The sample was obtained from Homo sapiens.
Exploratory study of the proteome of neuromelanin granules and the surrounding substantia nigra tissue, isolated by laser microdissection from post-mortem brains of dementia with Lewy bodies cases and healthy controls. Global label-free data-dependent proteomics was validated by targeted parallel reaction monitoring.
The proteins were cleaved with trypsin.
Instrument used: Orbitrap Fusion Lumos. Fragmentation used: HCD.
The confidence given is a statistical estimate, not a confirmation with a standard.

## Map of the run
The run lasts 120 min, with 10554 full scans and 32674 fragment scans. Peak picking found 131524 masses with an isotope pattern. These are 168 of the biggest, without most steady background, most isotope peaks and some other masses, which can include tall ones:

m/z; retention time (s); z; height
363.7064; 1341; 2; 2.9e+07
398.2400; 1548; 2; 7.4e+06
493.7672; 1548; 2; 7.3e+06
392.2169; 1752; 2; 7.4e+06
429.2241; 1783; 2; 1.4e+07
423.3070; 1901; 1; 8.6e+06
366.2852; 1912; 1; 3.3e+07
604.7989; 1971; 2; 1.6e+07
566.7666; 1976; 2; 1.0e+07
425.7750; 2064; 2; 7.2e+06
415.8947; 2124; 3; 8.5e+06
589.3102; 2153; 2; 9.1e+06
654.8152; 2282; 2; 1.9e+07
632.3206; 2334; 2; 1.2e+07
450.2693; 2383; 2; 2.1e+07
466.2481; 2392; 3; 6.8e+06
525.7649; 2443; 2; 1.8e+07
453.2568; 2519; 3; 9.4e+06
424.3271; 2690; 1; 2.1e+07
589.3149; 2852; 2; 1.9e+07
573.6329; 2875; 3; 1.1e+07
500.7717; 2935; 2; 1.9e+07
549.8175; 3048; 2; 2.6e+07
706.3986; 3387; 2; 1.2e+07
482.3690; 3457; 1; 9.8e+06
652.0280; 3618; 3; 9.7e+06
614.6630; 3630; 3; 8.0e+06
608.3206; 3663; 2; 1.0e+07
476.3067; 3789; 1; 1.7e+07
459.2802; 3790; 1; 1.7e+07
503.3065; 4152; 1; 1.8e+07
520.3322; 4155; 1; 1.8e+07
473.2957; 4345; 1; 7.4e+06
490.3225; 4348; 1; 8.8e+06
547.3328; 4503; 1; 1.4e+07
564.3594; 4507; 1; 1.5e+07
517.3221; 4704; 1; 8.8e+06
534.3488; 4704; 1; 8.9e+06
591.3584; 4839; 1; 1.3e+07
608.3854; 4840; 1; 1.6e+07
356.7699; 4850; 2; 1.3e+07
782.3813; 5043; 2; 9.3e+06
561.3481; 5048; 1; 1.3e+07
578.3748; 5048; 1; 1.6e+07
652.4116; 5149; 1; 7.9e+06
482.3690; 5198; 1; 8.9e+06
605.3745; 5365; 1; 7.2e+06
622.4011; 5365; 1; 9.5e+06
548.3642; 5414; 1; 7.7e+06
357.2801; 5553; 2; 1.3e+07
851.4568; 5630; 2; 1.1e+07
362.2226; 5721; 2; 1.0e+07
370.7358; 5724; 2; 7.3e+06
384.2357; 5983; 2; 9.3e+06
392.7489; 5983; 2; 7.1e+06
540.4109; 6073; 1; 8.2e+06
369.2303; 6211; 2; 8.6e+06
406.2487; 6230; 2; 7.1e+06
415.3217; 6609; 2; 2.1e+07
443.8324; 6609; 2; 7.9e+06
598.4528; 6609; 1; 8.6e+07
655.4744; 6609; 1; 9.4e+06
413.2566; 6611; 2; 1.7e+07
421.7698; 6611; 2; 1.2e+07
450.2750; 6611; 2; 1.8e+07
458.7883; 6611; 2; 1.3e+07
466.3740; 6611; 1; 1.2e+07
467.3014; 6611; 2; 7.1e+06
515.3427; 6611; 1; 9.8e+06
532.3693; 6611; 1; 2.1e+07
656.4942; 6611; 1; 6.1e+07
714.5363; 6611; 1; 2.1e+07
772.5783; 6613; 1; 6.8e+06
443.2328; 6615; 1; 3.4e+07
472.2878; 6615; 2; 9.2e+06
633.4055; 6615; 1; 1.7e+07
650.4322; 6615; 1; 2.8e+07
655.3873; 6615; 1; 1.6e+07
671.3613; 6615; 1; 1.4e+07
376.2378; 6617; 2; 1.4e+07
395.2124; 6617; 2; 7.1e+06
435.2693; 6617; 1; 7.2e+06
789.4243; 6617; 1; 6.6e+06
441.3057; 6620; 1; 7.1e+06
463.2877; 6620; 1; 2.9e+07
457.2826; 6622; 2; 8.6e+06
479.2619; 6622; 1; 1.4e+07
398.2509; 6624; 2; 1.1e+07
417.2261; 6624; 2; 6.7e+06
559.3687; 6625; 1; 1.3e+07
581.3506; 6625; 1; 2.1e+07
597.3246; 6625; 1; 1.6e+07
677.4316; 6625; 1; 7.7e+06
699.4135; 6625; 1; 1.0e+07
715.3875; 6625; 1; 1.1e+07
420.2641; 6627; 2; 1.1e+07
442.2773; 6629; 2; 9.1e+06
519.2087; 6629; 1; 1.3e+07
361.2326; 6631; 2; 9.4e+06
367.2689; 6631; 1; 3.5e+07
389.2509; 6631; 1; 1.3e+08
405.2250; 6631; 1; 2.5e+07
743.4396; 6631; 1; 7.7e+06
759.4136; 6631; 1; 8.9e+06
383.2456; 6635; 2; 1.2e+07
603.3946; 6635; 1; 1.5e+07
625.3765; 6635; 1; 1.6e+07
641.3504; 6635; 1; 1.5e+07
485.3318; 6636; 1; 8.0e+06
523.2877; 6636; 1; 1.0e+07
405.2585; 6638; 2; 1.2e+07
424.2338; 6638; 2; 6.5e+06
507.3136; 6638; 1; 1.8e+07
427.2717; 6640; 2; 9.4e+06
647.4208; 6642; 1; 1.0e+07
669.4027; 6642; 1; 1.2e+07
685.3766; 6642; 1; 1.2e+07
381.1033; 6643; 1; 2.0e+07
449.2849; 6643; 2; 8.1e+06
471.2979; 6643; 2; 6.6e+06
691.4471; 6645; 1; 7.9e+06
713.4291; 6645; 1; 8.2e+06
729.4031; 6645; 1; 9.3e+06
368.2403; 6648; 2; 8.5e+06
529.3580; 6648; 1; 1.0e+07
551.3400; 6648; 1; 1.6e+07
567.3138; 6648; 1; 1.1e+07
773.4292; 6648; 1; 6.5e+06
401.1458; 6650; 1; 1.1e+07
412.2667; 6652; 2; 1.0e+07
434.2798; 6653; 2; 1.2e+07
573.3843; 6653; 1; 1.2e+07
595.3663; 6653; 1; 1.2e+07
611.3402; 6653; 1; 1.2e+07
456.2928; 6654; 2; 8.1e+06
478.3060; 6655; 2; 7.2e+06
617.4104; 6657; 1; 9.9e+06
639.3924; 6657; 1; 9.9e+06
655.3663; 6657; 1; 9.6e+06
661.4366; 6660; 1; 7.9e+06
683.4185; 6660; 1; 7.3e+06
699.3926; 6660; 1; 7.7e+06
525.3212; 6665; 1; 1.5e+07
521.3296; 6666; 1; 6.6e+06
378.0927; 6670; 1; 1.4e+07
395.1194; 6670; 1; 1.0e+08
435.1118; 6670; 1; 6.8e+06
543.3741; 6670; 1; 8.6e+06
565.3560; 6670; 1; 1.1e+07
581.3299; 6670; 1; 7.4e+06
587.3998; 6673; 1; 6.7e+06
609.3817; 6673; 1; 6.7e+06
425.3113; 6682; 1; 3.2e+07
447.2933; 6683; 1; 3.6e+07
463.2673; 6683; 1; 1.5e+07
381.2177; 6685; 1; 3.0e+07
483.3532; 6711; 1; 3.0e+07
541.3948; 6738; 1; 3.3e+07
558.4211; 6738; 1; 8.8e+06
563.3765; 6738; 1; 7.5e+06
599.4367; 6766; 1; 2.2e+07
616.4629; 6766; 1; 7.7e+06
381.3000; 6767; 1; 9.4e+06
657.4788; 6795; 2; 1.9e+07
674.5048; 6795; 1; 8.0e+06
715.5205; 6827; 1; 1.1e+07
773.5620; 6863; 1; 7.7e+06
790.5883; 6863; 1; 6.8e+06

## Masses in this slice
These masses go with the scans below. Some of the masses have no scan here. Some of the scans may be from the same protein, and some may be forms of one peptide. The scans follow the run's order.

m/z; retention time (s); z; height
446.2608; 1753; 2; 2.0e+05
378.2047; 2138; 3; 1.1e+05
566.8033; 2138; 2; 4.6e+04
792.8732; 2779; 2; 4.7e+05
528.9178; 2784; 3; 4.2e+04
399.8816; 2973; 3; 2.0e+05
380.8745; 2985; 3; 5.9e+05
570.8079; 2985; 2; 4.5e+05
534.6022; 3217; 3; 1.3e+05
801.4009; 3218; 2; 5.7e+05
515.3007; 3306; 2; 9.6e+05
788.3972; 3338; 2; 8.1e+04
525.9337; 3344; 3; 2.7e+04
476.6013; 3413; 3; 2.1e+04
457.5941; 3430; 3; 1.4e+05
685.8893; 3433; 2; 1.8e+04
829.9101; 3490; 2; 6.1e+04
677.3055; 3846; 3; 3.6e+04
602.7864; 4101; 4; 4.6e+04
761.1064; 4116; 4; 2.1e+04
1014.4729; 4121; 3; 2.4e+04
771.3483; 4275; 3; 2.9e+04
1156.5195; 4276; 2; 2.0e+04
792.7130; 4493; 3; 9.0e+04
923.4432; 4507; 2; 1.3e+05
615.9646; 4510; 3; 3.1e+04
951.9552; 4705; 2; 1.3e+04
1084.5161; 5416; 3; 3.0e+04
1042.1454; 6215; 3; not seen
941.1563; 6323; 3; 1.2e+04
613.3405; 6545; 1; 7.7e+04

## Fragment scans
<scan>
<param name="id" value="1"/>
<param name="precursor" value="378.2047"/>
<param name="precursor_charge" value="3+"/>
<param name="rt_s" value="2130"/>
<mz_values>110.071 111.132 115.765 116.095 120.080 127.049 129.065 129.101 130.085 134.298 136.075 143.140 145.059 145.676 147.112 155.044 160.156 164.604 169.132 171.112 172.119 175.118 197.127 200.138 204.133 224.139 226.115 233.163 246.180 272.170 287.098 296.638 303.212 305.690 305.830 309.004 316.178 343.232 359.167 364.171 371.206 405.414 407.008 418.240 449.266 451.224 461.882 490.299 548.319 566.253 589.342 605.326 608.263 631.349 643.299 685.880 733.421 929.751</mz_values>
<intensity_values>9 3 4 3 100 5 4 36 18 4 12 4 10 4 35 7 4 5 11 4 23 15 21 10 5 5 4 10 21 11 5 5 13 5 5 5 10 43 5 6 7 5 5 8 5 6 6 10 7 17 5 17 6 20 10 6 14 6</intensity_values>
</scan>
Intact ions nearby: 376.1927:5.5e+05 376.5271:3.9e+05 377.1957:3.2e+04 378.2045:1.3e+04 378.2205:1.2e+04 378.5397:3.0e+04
First choice: DGNLKDFPVK (confidence 99%)
Explained peaks:
mz,ion
147.112,y1
246.180,y2
343.232,y3
172.119,y3++
490.299,y4
605.326,y5
733.421,y6
287.098,b3
643.299,b6
129.101,y1-H2O
130.085,y1-NH3
155.044,b2-H2O
145.059,a2
169.132,int. PV-CO
197.127,int. PV
120.080,imm. F

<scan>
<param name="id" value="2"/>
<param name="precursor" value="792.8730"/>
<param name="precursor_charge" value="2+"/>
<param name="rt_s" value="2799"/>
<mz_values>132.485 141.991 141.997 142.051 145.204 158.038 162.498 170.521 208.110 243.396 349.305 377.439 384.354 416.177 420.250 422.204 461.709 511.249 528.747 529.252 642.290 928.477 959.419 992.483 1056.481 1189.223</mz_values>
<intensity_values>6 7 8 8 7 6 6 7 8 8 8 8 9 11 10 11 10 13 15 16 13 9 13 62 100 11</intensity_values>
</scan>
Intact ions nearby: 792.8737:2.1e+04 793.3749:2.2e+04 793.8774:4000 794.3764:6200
First choice: AALDGTPGM(+15.99)IGYGM(+15.99)AK (confidence 90%)
Explained peaks:
mz,ion
422.204,y4
642.290,y6
959.419,y9
1056.481,y10
528.747,y10++
529.252,b6
992.483,y10-CH4SO
511.249,b6-H2O

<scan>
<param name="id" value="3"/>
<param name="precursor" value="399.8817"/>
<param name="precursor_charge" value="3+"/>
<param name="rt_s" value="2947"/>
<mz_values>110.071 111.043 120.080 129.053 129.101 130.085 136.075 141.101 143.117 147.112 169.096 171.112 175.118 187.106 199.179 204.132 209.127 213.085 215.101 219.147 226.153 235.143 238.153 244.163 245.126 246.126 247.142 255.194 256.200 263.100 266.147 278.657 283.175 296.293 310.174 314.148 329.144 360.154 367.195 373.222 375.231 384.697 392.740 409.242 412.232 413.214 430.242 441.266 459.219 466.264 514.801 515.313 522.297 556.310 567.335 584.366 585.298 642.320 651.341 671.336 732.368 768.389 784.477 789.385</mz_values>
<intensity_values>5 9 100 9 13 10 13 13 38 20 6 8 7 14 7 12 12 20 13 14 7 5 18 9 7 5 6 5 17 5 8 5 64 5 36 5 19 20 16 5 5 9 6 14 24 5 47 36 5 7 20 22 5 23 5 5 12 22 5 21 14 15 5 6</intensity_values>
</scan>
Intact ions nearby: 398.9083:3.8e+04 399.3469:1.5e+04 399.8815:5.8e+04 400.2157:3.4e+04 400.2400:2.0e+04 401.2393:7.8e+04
First choice: (+57.02)-KPFPDFVYK (confidence 55%); or K(+57.02)PFPDFVYK (confidence 15%)
Explained peaks under the best match:
mz,ion
147.112,y1
310.174,y2
409.242,y3
556.310,y4
278.657,y4++
671.336,y5
768.389,y6
384.697,y6++
283.175,b2
430.242,b3
642.320,b5
789.385,b6
129.101,y1-H2O
130.085,y1-NH3
266.147,b2-NH3
412.232,b3-H2O
413.214,b3-NH3
213.085,int. PD
219.147,int. FV-CO
245.126,int. PF
247.142,int. FV
263.100,int. DF
360.154,int. FPD
459.219,int. PDFV
120.080,imm. F
136.075,imm. Y

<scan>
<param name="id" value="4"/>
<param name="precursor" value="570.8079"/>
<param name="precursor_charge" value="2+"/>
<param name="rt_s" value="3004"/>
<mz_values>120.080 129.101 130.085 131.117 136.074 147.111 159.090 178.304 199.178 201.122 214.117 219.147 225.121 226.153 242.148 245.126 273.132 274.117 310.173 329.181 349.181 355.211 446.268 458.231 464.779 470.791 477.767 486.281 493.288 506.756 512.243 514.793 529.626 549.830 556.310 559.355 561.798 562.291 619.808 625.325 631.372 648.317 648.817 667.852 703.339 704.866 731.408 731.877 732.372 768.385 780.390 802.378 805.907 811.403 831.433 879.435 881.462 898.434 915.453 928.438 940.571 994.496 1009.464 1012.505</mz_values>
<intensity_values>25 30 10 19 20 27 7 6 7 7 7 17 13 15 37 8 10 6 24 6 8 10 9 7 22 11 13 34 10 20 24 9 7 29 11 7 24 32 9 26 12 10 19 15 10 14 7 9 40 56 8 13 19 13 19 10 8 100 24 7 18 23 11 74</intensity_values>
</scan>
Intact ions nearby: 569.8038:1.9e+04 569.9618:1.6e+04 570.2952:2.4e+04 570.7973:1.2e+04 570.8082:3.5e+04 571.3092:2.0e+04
First choice: KPFPDFVYK (confidence 99%)
Explained peaks:
mz,ion
147.111,y1
310.173,y2
556.310,y4
768.385,y6
915.453,y7
458.231,y7++
1012.505,y8
506.756,y8++
226.153,b2
732.372,b6
831.433,b7
994.496,b8
129.101,y1-H2O
130.085,y1-NH3
898.434,y7-NH3
355.211,b3-H2O
561.798,p-H2O++
562.291,p-NH3++
245.126,int. PF
703.339,int. PFPDFV
120.080,imm. F
136.074,imm. Y

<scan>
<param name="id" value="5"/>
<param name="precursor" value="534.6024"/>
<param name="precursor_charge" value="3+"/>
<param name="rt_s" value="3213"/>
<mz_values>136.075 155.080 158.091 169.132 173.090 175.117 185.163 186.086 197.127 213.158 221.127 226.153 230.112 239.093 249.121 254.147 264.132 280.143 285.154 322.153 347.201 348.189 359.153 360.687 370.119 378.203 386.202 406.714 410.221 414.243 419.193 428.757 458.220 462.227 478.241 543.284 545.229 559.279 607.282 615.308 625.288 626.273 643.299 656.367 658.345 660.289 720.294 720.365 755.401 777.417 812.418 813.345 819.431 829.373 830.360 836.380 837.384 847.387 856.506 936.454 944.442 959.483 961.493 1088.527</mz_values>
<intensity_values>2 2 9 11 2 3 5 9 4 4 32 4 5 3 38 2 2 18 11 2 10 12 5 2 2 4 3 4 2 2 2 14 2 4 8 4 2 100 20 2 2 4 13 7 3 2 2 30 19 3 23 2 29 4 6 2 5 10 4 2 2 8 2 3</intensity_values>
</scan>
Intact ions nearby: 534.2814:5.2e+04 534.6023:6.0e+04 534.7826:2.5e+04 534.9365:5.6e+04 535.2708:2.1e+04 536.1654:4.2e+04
First choice: NAVTQEFGPVPDTAR (confidence 99%)
Explained peaks:
mz,ion
175.117,y1
347.201,y3
462.227,y4
559.279,y5
280.143,y5++
658.345,y6
755.401,y7
378.203,y7++
812.418,y8
406.714,y8++
959.483,y9
1088.527,y10
186.086,b2
285.154,b3
386.202,b4
643.299,b6
847.387,b8
944.442,b9
625.288,b6-H2O
626.273,b6-NH3
829.373,b8-H2O
830.360,b8-NH3
158.091,a2
615.308,a6
155.080,int. GP
169.132,int. PV-CO
173.090,int. TA
197.127,int. PV
230.112,int. TQ
254.147,int. GPV
359.153,int. TQE
458.220,int. VTQE
Another precursor seems to contribute: TFVLEVM(+15.99)GR, charge 2, m/z 534.28; its peaks: b2 249.121, b3 348.189, y4 478.241, y5 607.282, y6 720.365, y7 819.431

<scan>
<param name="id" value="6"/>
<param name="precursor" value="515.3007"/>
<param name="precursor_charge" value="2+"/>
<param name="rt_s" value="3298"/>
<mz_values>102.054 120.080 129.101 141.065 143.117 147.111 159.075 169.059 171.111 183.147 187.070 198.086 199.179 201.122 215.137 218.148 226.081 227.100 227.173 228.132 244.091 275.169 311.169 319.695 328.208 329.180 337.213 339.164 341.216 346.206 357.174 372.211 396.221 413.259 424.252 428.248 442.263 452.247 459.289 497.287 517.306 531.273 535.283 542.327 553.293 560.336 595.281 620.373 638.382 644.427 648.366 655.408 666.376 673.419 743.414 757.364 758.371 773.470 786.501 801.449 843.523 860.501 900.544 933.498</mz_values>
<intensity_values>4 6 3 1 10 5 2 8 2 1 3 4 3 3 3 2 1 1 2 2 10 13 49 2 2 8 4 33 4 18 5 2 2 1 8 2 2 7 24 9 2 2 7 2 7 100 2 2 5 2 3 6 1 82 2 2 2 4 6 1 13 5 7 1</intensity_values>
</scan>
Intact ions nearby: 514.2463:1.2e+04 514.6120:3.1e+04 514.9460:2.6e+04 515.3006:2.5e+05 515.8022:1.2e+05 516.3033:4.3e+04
First choice: EGGLLTLAGAK (confidence 99%)
Explained peaks:
mz,ion
147.111,y1
218.148,y2
275.169,y3
346.206,y4
459.289,y5
560.336,y6
673.419,y7
337.213,y7++
786.501,y8
843.523,y9
900.544,y10
187.070,b2
244.091,b3
357.174,b4
129.101,y1-H2O
201.122,y2-NH3
329.180,y4-NH3
442.263,y5-NH3
542.327,y6-H2O
655.408,y7-H2O
328.208,y7-H2O++
413.259,y9-H2O++
169.059,b2-H2O
226.081,b3-H2O
339.164,b4-H2O
452.247,b5-H2O
553.293,b6-H2O
666.376,b7-H2O
102.054,a1
159.075,a2
143.117,int. GL-CO
171.111,int. GL
199.179,int. LL-CO
215.137,int. LT
227.173,int. LL
228.132,int. GGL
Another precursor seems to contribute: SKESVPEFPLSPPK, charge 3, m/z 514.61; its peaks: y3 341.216, y4 428.248, b5 531.273, y6 638.382, b7 757.364

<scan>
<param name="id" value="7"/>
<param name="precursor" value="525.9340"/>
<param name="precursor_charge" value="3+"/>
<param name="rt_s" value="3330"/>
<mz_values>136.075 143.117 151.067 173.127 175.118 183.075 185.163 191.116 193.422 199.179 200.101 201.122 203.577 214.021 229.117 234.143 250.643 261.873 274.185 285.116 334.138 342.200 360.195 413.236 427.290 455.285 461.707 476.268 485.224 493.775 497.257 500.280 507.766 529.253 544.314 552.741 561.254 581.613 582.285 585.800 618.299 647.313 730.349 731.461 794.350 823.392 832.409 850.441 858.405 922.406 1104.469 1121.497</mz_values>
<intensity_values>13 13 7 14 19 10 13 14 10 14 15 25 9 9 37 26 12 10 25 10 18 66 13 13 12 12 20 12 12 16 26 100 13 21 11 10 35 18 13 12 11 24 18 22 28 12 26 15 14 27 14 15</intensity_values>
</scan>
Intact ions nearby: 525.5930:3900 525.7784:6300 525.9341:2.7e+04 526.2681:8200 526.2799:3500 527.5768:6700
First choice: LDLIAQQM(+15.99)M(+15.99)PEVR (confidence 99%)
Explained peaks:
mz,ion
175.118,y1
274.185,y2
500.280,y4
250.643,y4++
647.313,y5
794.350,y6
922.406,y7
461.707,y7++
1121.497,y9
561.254,y9++
229.117,b2
342.200,b3
455.285,b4
730.349,y6-CH4SO
858.405,y7-CH4SO
1104.469,y9-NH3
529.253,y9-CH4SO++
552.741,y9-NH3++
201.122,a2
427.290,a4
200.101,int. AQ
413.236,int. DLIA

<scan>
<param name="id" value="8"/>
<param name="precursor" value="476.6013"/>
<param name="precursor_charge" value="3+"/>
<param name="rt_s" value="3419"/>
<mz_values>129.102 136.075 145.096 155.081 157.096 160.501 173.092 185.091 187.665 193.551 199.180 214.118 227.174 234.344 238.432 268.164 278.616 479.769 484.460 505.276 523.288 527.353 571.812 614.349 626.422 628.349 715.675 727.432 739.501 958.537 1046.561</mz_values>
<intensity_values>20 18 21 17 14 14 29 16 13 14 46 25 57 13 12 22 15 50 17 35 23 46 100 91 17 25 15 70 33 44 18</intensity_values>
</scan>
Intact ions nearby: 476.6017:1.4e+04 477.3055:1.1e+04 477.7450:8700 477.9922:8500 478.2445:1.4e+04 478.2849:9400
First choice: no reliable match

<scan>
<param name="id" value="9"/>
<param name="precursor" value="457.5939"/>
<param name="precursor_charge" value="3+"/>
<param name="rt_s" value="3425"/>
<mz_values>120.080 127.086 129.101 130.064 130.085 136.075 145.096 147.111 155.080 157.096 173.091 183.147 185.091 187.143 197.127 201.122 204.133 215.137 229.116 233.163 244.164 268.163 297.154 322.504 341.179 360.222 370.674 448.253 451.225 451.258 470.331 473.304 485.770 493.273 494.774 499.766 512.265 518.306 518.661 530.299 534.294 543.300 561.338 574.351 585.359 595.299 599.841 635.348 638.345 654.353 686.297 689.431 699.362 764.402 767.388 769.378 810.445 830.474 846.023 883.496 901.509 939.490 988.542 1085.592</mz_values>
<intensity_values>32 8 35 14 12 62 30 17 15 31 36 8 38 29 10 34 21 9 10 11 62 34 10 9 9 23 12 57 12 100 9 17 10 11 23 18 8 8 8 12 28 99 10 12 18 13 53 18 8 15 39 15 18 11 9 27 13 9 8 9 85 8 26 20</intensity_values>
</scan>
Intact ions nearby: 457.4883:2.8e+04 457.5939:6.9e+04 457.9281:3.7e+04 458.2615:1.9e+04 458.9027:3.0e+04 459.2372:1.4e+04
First choice: ATLPSPDKLPGFK (confidence 99%)
Explained peaks:
mz,ion
147.111,y1
448.253,y4
561.338,y5
689.431,y6
901.509,y8
451.258,y8++
988.542,y9
494.774,y9++
1085.592,y10
543.300,y10++
599.841,y11++
173.091,b2
129.101,y1-H2O
130.085,y1-NH3
883.496,y8-H2O
485.770,y9-H2O++
534.294,y10-H2O++
155.080,b2-H2O
268.163,b3-H2O
145.096,a2
157.096,int. PS-CO
185.091,int. PS
187.143,int. TL-CO
197.127,int. TL-H2O
215.137,int. TL
341.179,int. PDK
638.345,int. PSPDKL
120.080,imm. F

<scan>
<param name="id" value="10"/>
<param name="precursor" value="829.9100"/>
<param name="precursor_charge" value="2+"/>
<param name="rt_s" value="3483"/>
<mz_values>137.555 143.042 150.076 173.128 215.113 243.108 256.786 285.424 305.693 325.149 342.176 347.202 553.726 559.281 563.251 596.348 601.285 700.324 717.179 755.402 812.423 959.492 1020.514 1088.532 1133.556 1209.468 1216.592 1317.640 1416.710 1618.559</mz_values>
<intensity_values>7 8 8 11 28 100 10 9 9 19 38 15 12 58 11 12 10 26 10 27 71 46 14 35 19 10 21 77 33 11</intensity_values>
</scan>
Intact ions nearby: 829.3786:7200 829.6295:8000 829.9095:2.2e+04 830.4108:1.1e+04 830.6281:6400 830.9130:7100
Relative to scan 5, this peptide measures about 57.02 Da heavier. The peaks in common include that scan's y3, y5, y7, y8, y9 and y10. Moved by the same mass: scan 5's b2 to 243.108, b3 to 342.176, b6 to 700.324.
First choice: (+57.02)-NAVTQEFGPVPDTAR (confidence 65%)
Explained peaks:
mz,ion
347.202,y3
559.281,y5
755.402,y7
812.423,y8
959.492,y9
1088.532,y10
1216.592,y11
1317.640,y12
1416.710,y13
243.108,b2
342.176,b3
700.324,b6
325.149,b3-NH3
215.113,a2

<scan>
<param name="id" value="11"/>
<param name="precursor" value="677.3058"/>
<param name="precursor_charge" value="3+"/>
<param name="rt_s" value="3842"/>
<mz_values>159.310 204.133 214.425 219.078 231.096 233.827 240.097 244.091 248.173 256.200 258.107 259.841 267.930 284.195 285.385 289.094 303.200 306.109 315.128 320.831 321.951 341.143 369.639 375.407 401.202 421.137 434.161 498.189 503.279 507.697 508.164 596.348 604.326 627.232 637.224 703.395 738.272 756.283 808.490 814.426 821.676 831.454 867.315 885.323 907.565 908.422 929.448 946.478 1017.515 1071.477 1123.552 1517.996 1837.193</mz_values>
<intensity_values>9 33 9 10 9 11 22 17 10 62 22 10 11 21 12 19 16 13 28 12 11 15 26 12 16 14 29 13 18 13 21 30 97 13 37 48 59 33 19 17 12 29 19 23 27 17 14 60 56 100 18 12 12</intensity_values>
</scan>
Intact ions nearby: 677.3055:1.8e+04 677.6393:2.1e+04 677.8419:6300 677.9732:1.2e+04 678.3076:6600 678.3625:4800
First choice: (+57.02)-M(+15.99)TDSFTEQADQVTAEVGK (confidence 75%)
Explained peaks:
mz,ion
204.133,y2
303.200,y3
503.279,y5
604.326,y6
703.395,y7
831.454,y8
946.478,y9
1017.515,y10
306.109,b2
421.137,b3
508.164,b4
756.283,b6
885.323,b7
814.426,y8-NH3
929.448,y9-NH3
637.224,b5-H2O
738.272,b6-H2O
867.315,b7-H2O
231.096,int. TE
240.097,int. EQ-H2O
244.091,int. DQ
258.107,int. EQ
315.128,int. QAD
401.202,int. VTAE

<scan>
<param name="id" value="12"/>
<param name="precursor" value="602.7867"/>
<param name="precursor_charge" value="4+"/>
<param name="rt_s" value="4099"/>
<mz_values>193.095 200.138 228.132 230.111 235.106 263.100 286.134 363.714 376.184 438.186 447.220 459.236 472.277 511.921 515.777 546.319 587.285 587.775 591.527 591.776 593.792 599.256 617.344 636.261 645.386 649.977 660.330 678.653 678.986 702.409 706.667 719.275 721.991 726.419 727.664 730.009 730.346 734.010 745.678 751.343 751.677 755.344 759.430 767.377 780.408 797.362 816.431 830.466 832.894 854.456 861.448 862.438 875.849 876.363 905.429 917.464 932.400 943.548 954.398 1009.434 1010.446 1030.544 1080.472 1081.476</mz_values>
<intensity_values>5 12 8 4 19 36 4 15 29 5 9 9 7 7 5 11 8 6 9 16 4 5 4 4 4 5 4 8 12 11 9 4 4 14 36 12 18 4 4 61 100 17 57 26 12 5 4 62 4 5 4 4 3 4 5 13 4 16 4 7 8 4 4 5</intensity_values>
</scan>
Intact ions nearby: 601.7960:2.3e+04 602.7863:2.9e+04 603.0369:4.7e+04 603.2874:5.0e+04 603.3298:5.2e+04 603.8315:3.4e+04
First choice: (+57.02)-VAM(+15.99)SHFEPNEYIHYDLLEK (confidence 70%); or (+57.02)-VAMSH(+15.99)FEPNEYIHYDLLEK (confidence 5%)
Explained peaks under the best match:
mz,ion
617.344,y5
780.408,y6
917.464,y7
459.236,y7++
1030.544,y8
515.777,y8++
767.377,y12++
511.921,y12+++
905.429,y14++
678.653,y16+++
727.664,y17+++
751.343,y18+++
228.132,b2
599.256,b5
438.186,b7++
1010.446,b16++
954.398,b8-H2O
200.138,a2
678.986,y16+++ M+1
751.677,y18+++ M+1

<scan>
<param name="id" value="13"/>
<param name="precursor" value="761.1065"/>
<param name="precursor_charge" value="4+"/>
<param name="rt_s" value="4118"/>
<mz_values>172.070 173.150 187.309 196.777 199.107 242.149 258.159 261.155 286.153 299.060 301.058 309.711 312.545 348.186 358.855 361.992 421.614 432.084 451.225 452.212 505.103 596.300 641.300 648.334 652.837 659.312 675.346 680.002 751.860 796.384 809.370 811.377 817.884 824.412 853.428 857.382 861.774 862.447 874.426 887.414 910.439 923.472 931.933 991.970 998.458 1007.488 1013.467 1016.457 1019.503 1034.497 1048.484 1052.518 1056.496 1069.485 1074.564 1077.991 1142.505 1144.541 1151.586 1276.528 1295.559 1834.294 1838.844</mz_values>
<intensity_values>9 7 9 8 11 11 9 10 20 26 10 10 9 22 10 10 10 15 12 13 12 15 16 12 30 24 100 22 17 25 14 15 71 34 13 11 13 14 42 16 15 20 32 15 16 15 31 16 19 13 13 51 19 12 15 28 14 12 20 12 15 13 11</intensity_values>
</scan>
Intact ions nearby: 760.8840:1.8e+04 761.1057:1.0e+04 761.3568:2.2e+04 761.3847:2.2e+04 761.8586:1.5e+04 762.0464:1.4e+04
First choice: VWTSGQVEEYDLDADDIN(+0.98)SRVEM(+15.99)KPK (confidence 30%)
Explained peaks:
mz,ion
648.334,y5
817.884,y14++
874.426,y15++
931.933,y16++
1013.467,y17++
1077.991,y18++
1142.505,y19++
286.153,b2
659.312,b6
887.414,b8
1016.457,b9
751.860,y13-NH3++
809.370,y14-NH3++
1069.485,y18-NH3++
641.300,b6-H2O
998.458,b9-H2O
1276.528,b11-H2O
258.159,a2

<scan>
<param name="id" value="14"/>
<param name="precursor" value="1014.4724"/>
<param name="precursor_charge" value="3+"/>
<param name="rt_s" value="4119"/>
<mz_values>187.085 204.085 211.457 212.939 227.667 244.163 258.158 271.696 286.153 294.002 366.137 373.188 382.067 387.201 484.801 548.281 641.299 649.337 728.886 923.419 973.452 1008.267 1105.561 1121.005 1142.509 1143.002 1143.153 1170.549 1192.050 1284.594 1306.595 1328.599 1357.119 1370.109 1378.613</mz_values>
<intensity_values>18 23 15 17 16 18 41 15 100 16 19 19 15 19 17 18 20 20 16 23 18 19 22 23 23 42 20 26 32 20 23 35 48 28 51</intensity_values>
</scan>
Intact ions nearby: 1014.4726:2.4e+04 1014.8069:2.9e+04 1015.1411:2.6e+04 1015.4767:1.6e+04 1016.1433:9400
First choice: VWTSGQVEEYDLDADDIN(+0.98)SRVEM(+15.99)KPK (confidence 55%); or VWTSGQVEEYDLDADDINSR(+0.98)VEM(+15.99)KPK (confidence 20%)
Explained peaks under the best match:
mz,ion
244.163,y2
1105.561,y9
1142.509,y19++
1192.050,y20++
1284.594,y22++
1378.613,y24++
286.153,b2
387.201,b3
923.419,y16-NH3++
1370.109,y24-NH3++
641.299,b6-H2O
258.158,a2
373.188,int. M(+15.99)KP
1143.002,y19++ M+1

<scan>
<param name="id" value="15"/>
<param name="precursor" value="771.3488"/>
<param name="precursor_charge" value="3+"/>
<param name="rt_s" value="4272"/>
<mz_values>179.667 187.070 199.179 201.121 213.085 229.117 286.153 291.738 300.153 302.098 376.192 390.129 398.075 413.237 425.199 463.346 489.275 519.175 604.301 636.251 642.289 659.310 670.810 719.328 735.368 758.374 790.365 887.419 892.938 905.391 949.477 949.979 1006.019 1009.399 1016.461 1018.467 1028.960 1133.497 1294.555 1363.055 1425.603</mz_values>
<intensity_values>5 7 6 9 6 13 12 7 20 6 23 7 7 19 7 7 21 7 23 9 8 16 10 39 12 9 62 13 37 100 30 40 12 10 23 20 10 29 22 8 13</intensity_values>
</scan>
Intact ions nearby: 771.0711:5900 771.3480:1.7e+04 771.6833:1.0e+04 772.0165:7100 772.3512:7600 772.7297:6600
First choice: VWTSGQVEEYDLDADDINSR (confidence 99%)
Explained peaks:
mz,ion
376.192,y3
489.275,y4
604.301,y5
719.328,y6
790.365,y7
905.391,y8
1018.467,y9
1133.497,y10
1425.603,y12
286.153,b2
659.310,b6
758.374,b7
887.419,b8
1016.461,b9
1294.555,b11
642.289,b6-NH3
187.070,int. DA
201.121,int. VE-CO
229.117,int. VE
300.153,int. LDA
302.098,int. DAD

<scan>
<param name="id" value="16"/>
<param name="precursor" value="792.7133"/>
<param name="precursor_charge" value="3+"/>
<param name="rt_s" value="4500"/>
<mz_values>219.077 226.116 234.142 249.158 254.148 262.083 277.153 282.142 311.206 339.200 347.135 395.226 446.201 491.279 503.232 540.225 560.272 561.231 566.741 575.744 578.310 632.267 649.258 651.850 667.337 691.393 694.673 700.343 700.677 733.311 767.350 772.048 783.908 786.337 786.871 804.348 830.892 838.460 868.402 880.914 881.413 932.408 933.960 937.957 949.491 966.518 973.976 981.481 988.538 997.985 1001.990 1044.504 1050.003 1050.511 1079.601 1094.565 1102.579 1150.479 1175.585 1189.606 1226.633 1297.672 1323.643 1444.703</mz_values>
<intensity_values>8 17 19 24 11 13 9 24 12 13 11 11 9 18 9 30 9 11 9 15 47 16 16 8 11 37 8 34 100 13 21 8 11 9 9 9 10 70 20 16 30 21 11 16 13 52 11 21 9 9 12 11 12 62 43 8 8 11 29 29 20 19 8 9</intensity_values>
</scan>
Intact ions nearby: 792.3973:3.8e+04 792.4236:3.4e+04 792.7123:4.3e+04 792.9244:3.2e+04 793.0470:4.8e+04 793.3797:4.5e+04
First choice: VAM(+15.99)QDATAQM(+31.99)AMLQFISSGLSK (confidence 90%)
Explained peaks:
mz,ion
234.142,y2
491.279,y5
578.310,y6
691.393,y7
838.460,y8
966.518,y9
1079.601,y10
1444.703,y13
446.201,b4
561.231,b5
632.267,b6
733.311,b7
804.348,b8
932.408,b9
949.491,y9-NH3
254.148,b3-CH4SO
786.337,b8-H2O
347.135,int. AM(+15.99)Q

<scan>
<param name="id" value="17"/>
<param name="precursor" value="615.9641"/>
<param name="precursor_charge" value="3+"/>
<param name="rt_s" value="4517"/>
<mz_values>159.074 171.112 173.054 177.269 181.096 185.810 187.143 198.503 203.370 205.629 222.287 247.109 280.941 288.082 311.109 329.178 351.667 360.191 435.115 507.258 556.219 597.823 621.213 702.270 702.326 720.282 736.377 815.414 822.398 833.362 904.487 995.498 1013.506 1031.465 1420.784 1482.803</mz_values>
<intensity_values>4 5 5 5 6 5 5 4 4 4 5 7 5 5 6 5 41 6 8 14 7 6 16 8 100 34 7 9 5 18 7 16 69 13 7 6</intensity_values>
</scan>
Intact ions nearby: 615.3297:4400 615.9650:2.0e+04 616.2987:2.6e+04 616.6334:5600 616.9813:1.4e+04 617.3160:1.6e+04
First choice: DGDSVM(+15.99)VLPTIPEEEAK (confidence 99%)
Explained peaks:
mz,ion
702.326,y6
351.667,y6++
815.414,y7
1013.506,y9
507.258,y9++
736.377,y13++
173.054,b2
288.082,b3
621.213,b6
720.282,b7
833.362,b8
1031.465,b10
329.178,y3-H2O
995.498,y9-H2O
702.270,b7-H2O
247.109,int. VM(+15.99)
360.191,int. M(+15.99)VL
556.219,int. PEEEA

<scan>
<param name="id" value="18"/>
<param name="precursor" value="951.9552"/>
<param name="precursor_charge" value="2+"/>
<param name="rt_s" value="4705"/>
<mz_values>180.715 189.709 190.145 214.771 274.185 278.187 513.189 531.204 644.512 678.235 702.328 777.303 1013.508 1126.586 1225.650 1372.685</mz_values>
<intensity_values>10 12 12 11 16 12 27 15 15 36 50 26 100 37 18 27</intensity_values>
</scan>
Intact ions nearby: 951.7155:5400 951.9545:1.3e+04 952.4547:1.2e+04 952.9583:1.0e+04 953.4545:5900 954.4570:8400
First choice: (+57.02)-DGDSVM(+15.99)VLPTIPEEEAK (confidence 35%)
Explained peaks:
mz,ion
702.328,y6
1013.508,y9
1126.586,y10
1225.650,y11
1372.685,y12
531.204,b5
678.235,b6
777.303,b7
513.189,b5-H2O

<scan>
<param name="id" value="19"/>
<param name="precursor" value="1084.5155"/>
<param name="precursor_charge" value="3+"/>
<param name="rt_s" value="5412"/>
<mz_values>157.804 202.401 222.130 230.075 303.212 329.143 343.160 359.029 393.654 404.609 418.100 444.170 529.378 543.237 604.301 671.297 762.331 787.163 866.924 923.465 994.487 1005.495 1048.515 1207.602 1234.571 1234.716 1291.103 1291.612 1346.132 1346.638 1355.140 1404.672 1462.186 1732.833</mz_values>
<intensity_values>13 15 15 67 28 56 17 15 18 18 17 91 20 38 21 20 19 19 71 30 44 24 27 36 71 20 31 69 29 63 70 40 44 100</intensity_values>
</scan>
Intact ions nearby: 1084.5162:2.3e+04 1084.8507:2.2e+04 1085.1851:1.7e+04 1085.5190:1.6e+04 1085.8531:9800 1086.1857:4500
First choice: NDVDVQIDQESYLPEDIAGGVEIYNGDRK (confidence 90%)
Explained peaks:
mz,ion
303.212,y2
994.487,y8
1207.602,y11
604.301,y11++
1732.833,y16
866.924,y16++
923.465,y17++
1048.515,y19++
1234.571,y22++
1291.103,y23++
1355.140,y24++
1404.672,y25++
1462.186,y26++
230.075,b2
329.143,b3
444.170,b4
543.237,b5
671.297,b6
1346.132,y24-H2O++
1346.638,y24-NH3++
343.160,int. DVQ
1291.612,y23++ M+1

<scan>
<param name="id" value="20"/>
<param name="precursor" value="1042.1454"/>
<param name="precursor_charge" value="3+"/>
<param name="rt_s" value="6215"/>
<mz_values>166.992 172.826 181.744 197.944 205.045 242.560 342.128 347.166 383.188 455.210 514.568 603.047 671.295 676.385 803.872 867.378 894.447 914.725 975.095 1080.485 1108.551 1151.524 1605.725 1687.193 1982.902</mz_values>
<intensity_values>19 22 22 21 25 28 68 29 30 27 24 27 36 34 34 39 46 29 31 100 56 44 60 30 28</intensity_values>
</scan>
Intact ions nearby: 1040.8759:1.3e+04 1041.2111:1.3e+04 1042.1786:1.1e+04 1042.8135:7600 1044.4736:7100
Compared with scan 19, this peptide measures about 127.11 Da lighter. Recurring here: that scan's b6. Moved by the same mass: that scan's y8 to 867.378 (y7 here), y11 to 1080.485 (y10 here), y16 to 1605.725 (y15 here).
First choice: NDVDVQIDQESYLPEDIAGGVEIYN(+0.98)GDR (confidence 55%)
Explained peaks:
mz,ion
347.166,y3
867.378,y7
1080.485,y10
1151.524,y11
1605.725,y15
671.295,b6
342.128,int. PED
455.210,int. LPED

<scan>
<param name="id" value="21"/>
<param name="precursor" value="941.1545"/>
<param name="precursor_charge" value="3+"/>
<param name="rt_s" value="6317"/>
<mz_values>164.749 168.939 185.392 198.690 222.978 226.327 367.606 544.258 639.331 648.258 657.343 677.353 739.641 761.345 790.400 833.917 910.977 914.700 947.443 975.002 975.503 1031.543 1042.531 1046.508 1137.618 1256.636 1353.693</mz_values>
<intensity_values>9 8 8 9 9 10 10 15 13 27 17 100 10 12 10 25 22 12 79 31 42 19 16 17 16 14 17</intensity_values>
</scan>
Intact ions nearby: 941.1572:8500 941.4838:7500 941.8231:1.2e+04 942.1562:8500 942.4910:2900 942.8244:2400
First choice: ETEALLQSIGISPEPPLVPTPM(+15.99)SPSSK (confidence 90%)
Explained peaks:
mz,ion
947.443,y9
1046.508,y10
1256.636,y12
1353.693,y13
677.353,y13++
790.400,y15++
833.917,y16++
975.503,y19++
544.258,b5
657.343,b6
1042.531,b10
639.331,b6-H2O
1137.618,b11-H2O

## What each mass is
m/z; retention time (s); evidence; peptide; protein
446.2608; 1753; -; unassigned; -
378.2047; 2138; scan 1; DGNLKDFPVK; PADI2
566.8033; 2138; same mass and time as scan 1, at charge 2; DGNLKDFPVK; PADI2
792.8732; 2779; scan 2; AALDGTPGM(+15.99)IGYGM(+15.99)AK; QDPR
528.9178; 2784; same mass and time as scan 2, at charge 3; AALDGTPGM(+15.99)IGYGM(+15.99)AK; QDPR
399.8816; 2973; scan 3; (+57.02)-KPFPDFVYK (uncertain); DPYSL2, if the peptide is right
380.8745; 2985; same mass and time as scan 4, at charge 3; KPFPDFVYK; DPYSL2
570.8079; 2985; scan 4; KPFPDFVYK; DPYSL2
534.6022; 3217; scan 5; NAVTQEFGPVPDTAR; ACO2
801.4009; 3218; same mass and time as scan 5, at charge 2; NAVTQEFGPVPDTAR; ACO2
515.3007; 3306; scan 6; EGGLLTLAGAK; QDPR
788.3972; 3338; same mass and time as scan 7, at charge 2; LDLIAQQM(+15.99)M(+15.99)PEVR; ATP6V1E1
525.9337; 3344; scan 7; LDLIAQQM(+15.99)M(+15.99)PEVR; ATP6V1E1
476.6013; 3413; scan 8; unassigned; -
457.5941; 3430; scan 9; ATLPSPDKLPGFK; UBA1
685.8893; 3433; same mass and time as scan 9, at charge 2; ATLPSPDKLPGFK; UBA1
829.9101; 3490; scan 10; (+57.02)-NAVTQEFGPVPDTAR (uncertain); ACO2, if the peptide is right
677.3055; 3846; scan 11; (+57.02)-M(+15.99)TDSFTEQADQVTAEVGK (uncertain); QDPR, if the peptide is right
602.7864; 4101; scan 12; (+57.02)-VAM(+15.99)SHFEPNEYIHYDLLEK (uncertain); ACO2, if the peptide is right
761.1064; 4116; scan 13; VWTSGQVEEYDLDADDIN(+0.98)SRVEM(+15.99)KPK (only a guess); AQP1, if the peptide is right
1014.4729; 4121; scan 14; VWTSGQVEEYDLDADDIN(+0.98)SRVEM(+15.99)KPK (uncertain); AQP1, if the peptide is right
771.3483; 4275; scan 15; VWTSGQVEEYDLDADDINSR; AQP1
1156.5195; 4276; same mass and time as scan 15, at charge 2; VWTSGQVEEYDLDADDINSR; AQP1
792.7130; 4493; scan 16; VAM(+15.99)QDATAQM(+31.99)AMLQFISSGLSK; ACO2
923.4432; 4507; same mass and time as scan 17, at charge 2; DGDSVM(+15.99)VLPTIPEEEAK; PRDX6
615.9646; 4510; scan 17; DGDSVM(+15.99)VLPTIPEEEAK; PRDX6
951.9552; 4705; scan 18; (+57.02)-DGDSVM(+15.99)VLPTIPEEEAK (only a guess); PRDX6, if the peptide is right
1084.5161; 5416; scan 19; NDVDVQIDQESYLPEDIAGGVEIYNGDRK; ATP6V1E1
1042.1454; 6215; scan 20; NDVDVQIDQESYLPEDIAGGVEIYN(+0.98)GDR (uncertain); ATP6V1E1, if the peptide is right
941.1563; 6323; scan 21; ETEALLQSIGISPEPPLVPTPM(+15.99)SPSSK; a variant or close relative of DYNC1I1
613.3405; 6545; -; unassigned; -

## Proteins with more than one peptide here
- Scans 2 and 6: 2 peptides of Dihydropteridine reductase (QDPR, P09417). These scans cover residues 128-154 of its 244 residues. Scan 11 may belong here too.
- Scans 5 and 16: 2 peptides of Aconitate hydratase, mitochondrial (ACO2, Q99798). These scans cover residues 96-117 and 634-648 of its 780 residues. Scans 10 and 12 may belong here too.
- Scans 7 and 19: 2 peptides of V-type proton ATPase subunit E 1 (ATP6V1E1, P36543). These scans cover residues 161-189 and 200-212 of its 226 residues. Scan 20 may belong here too.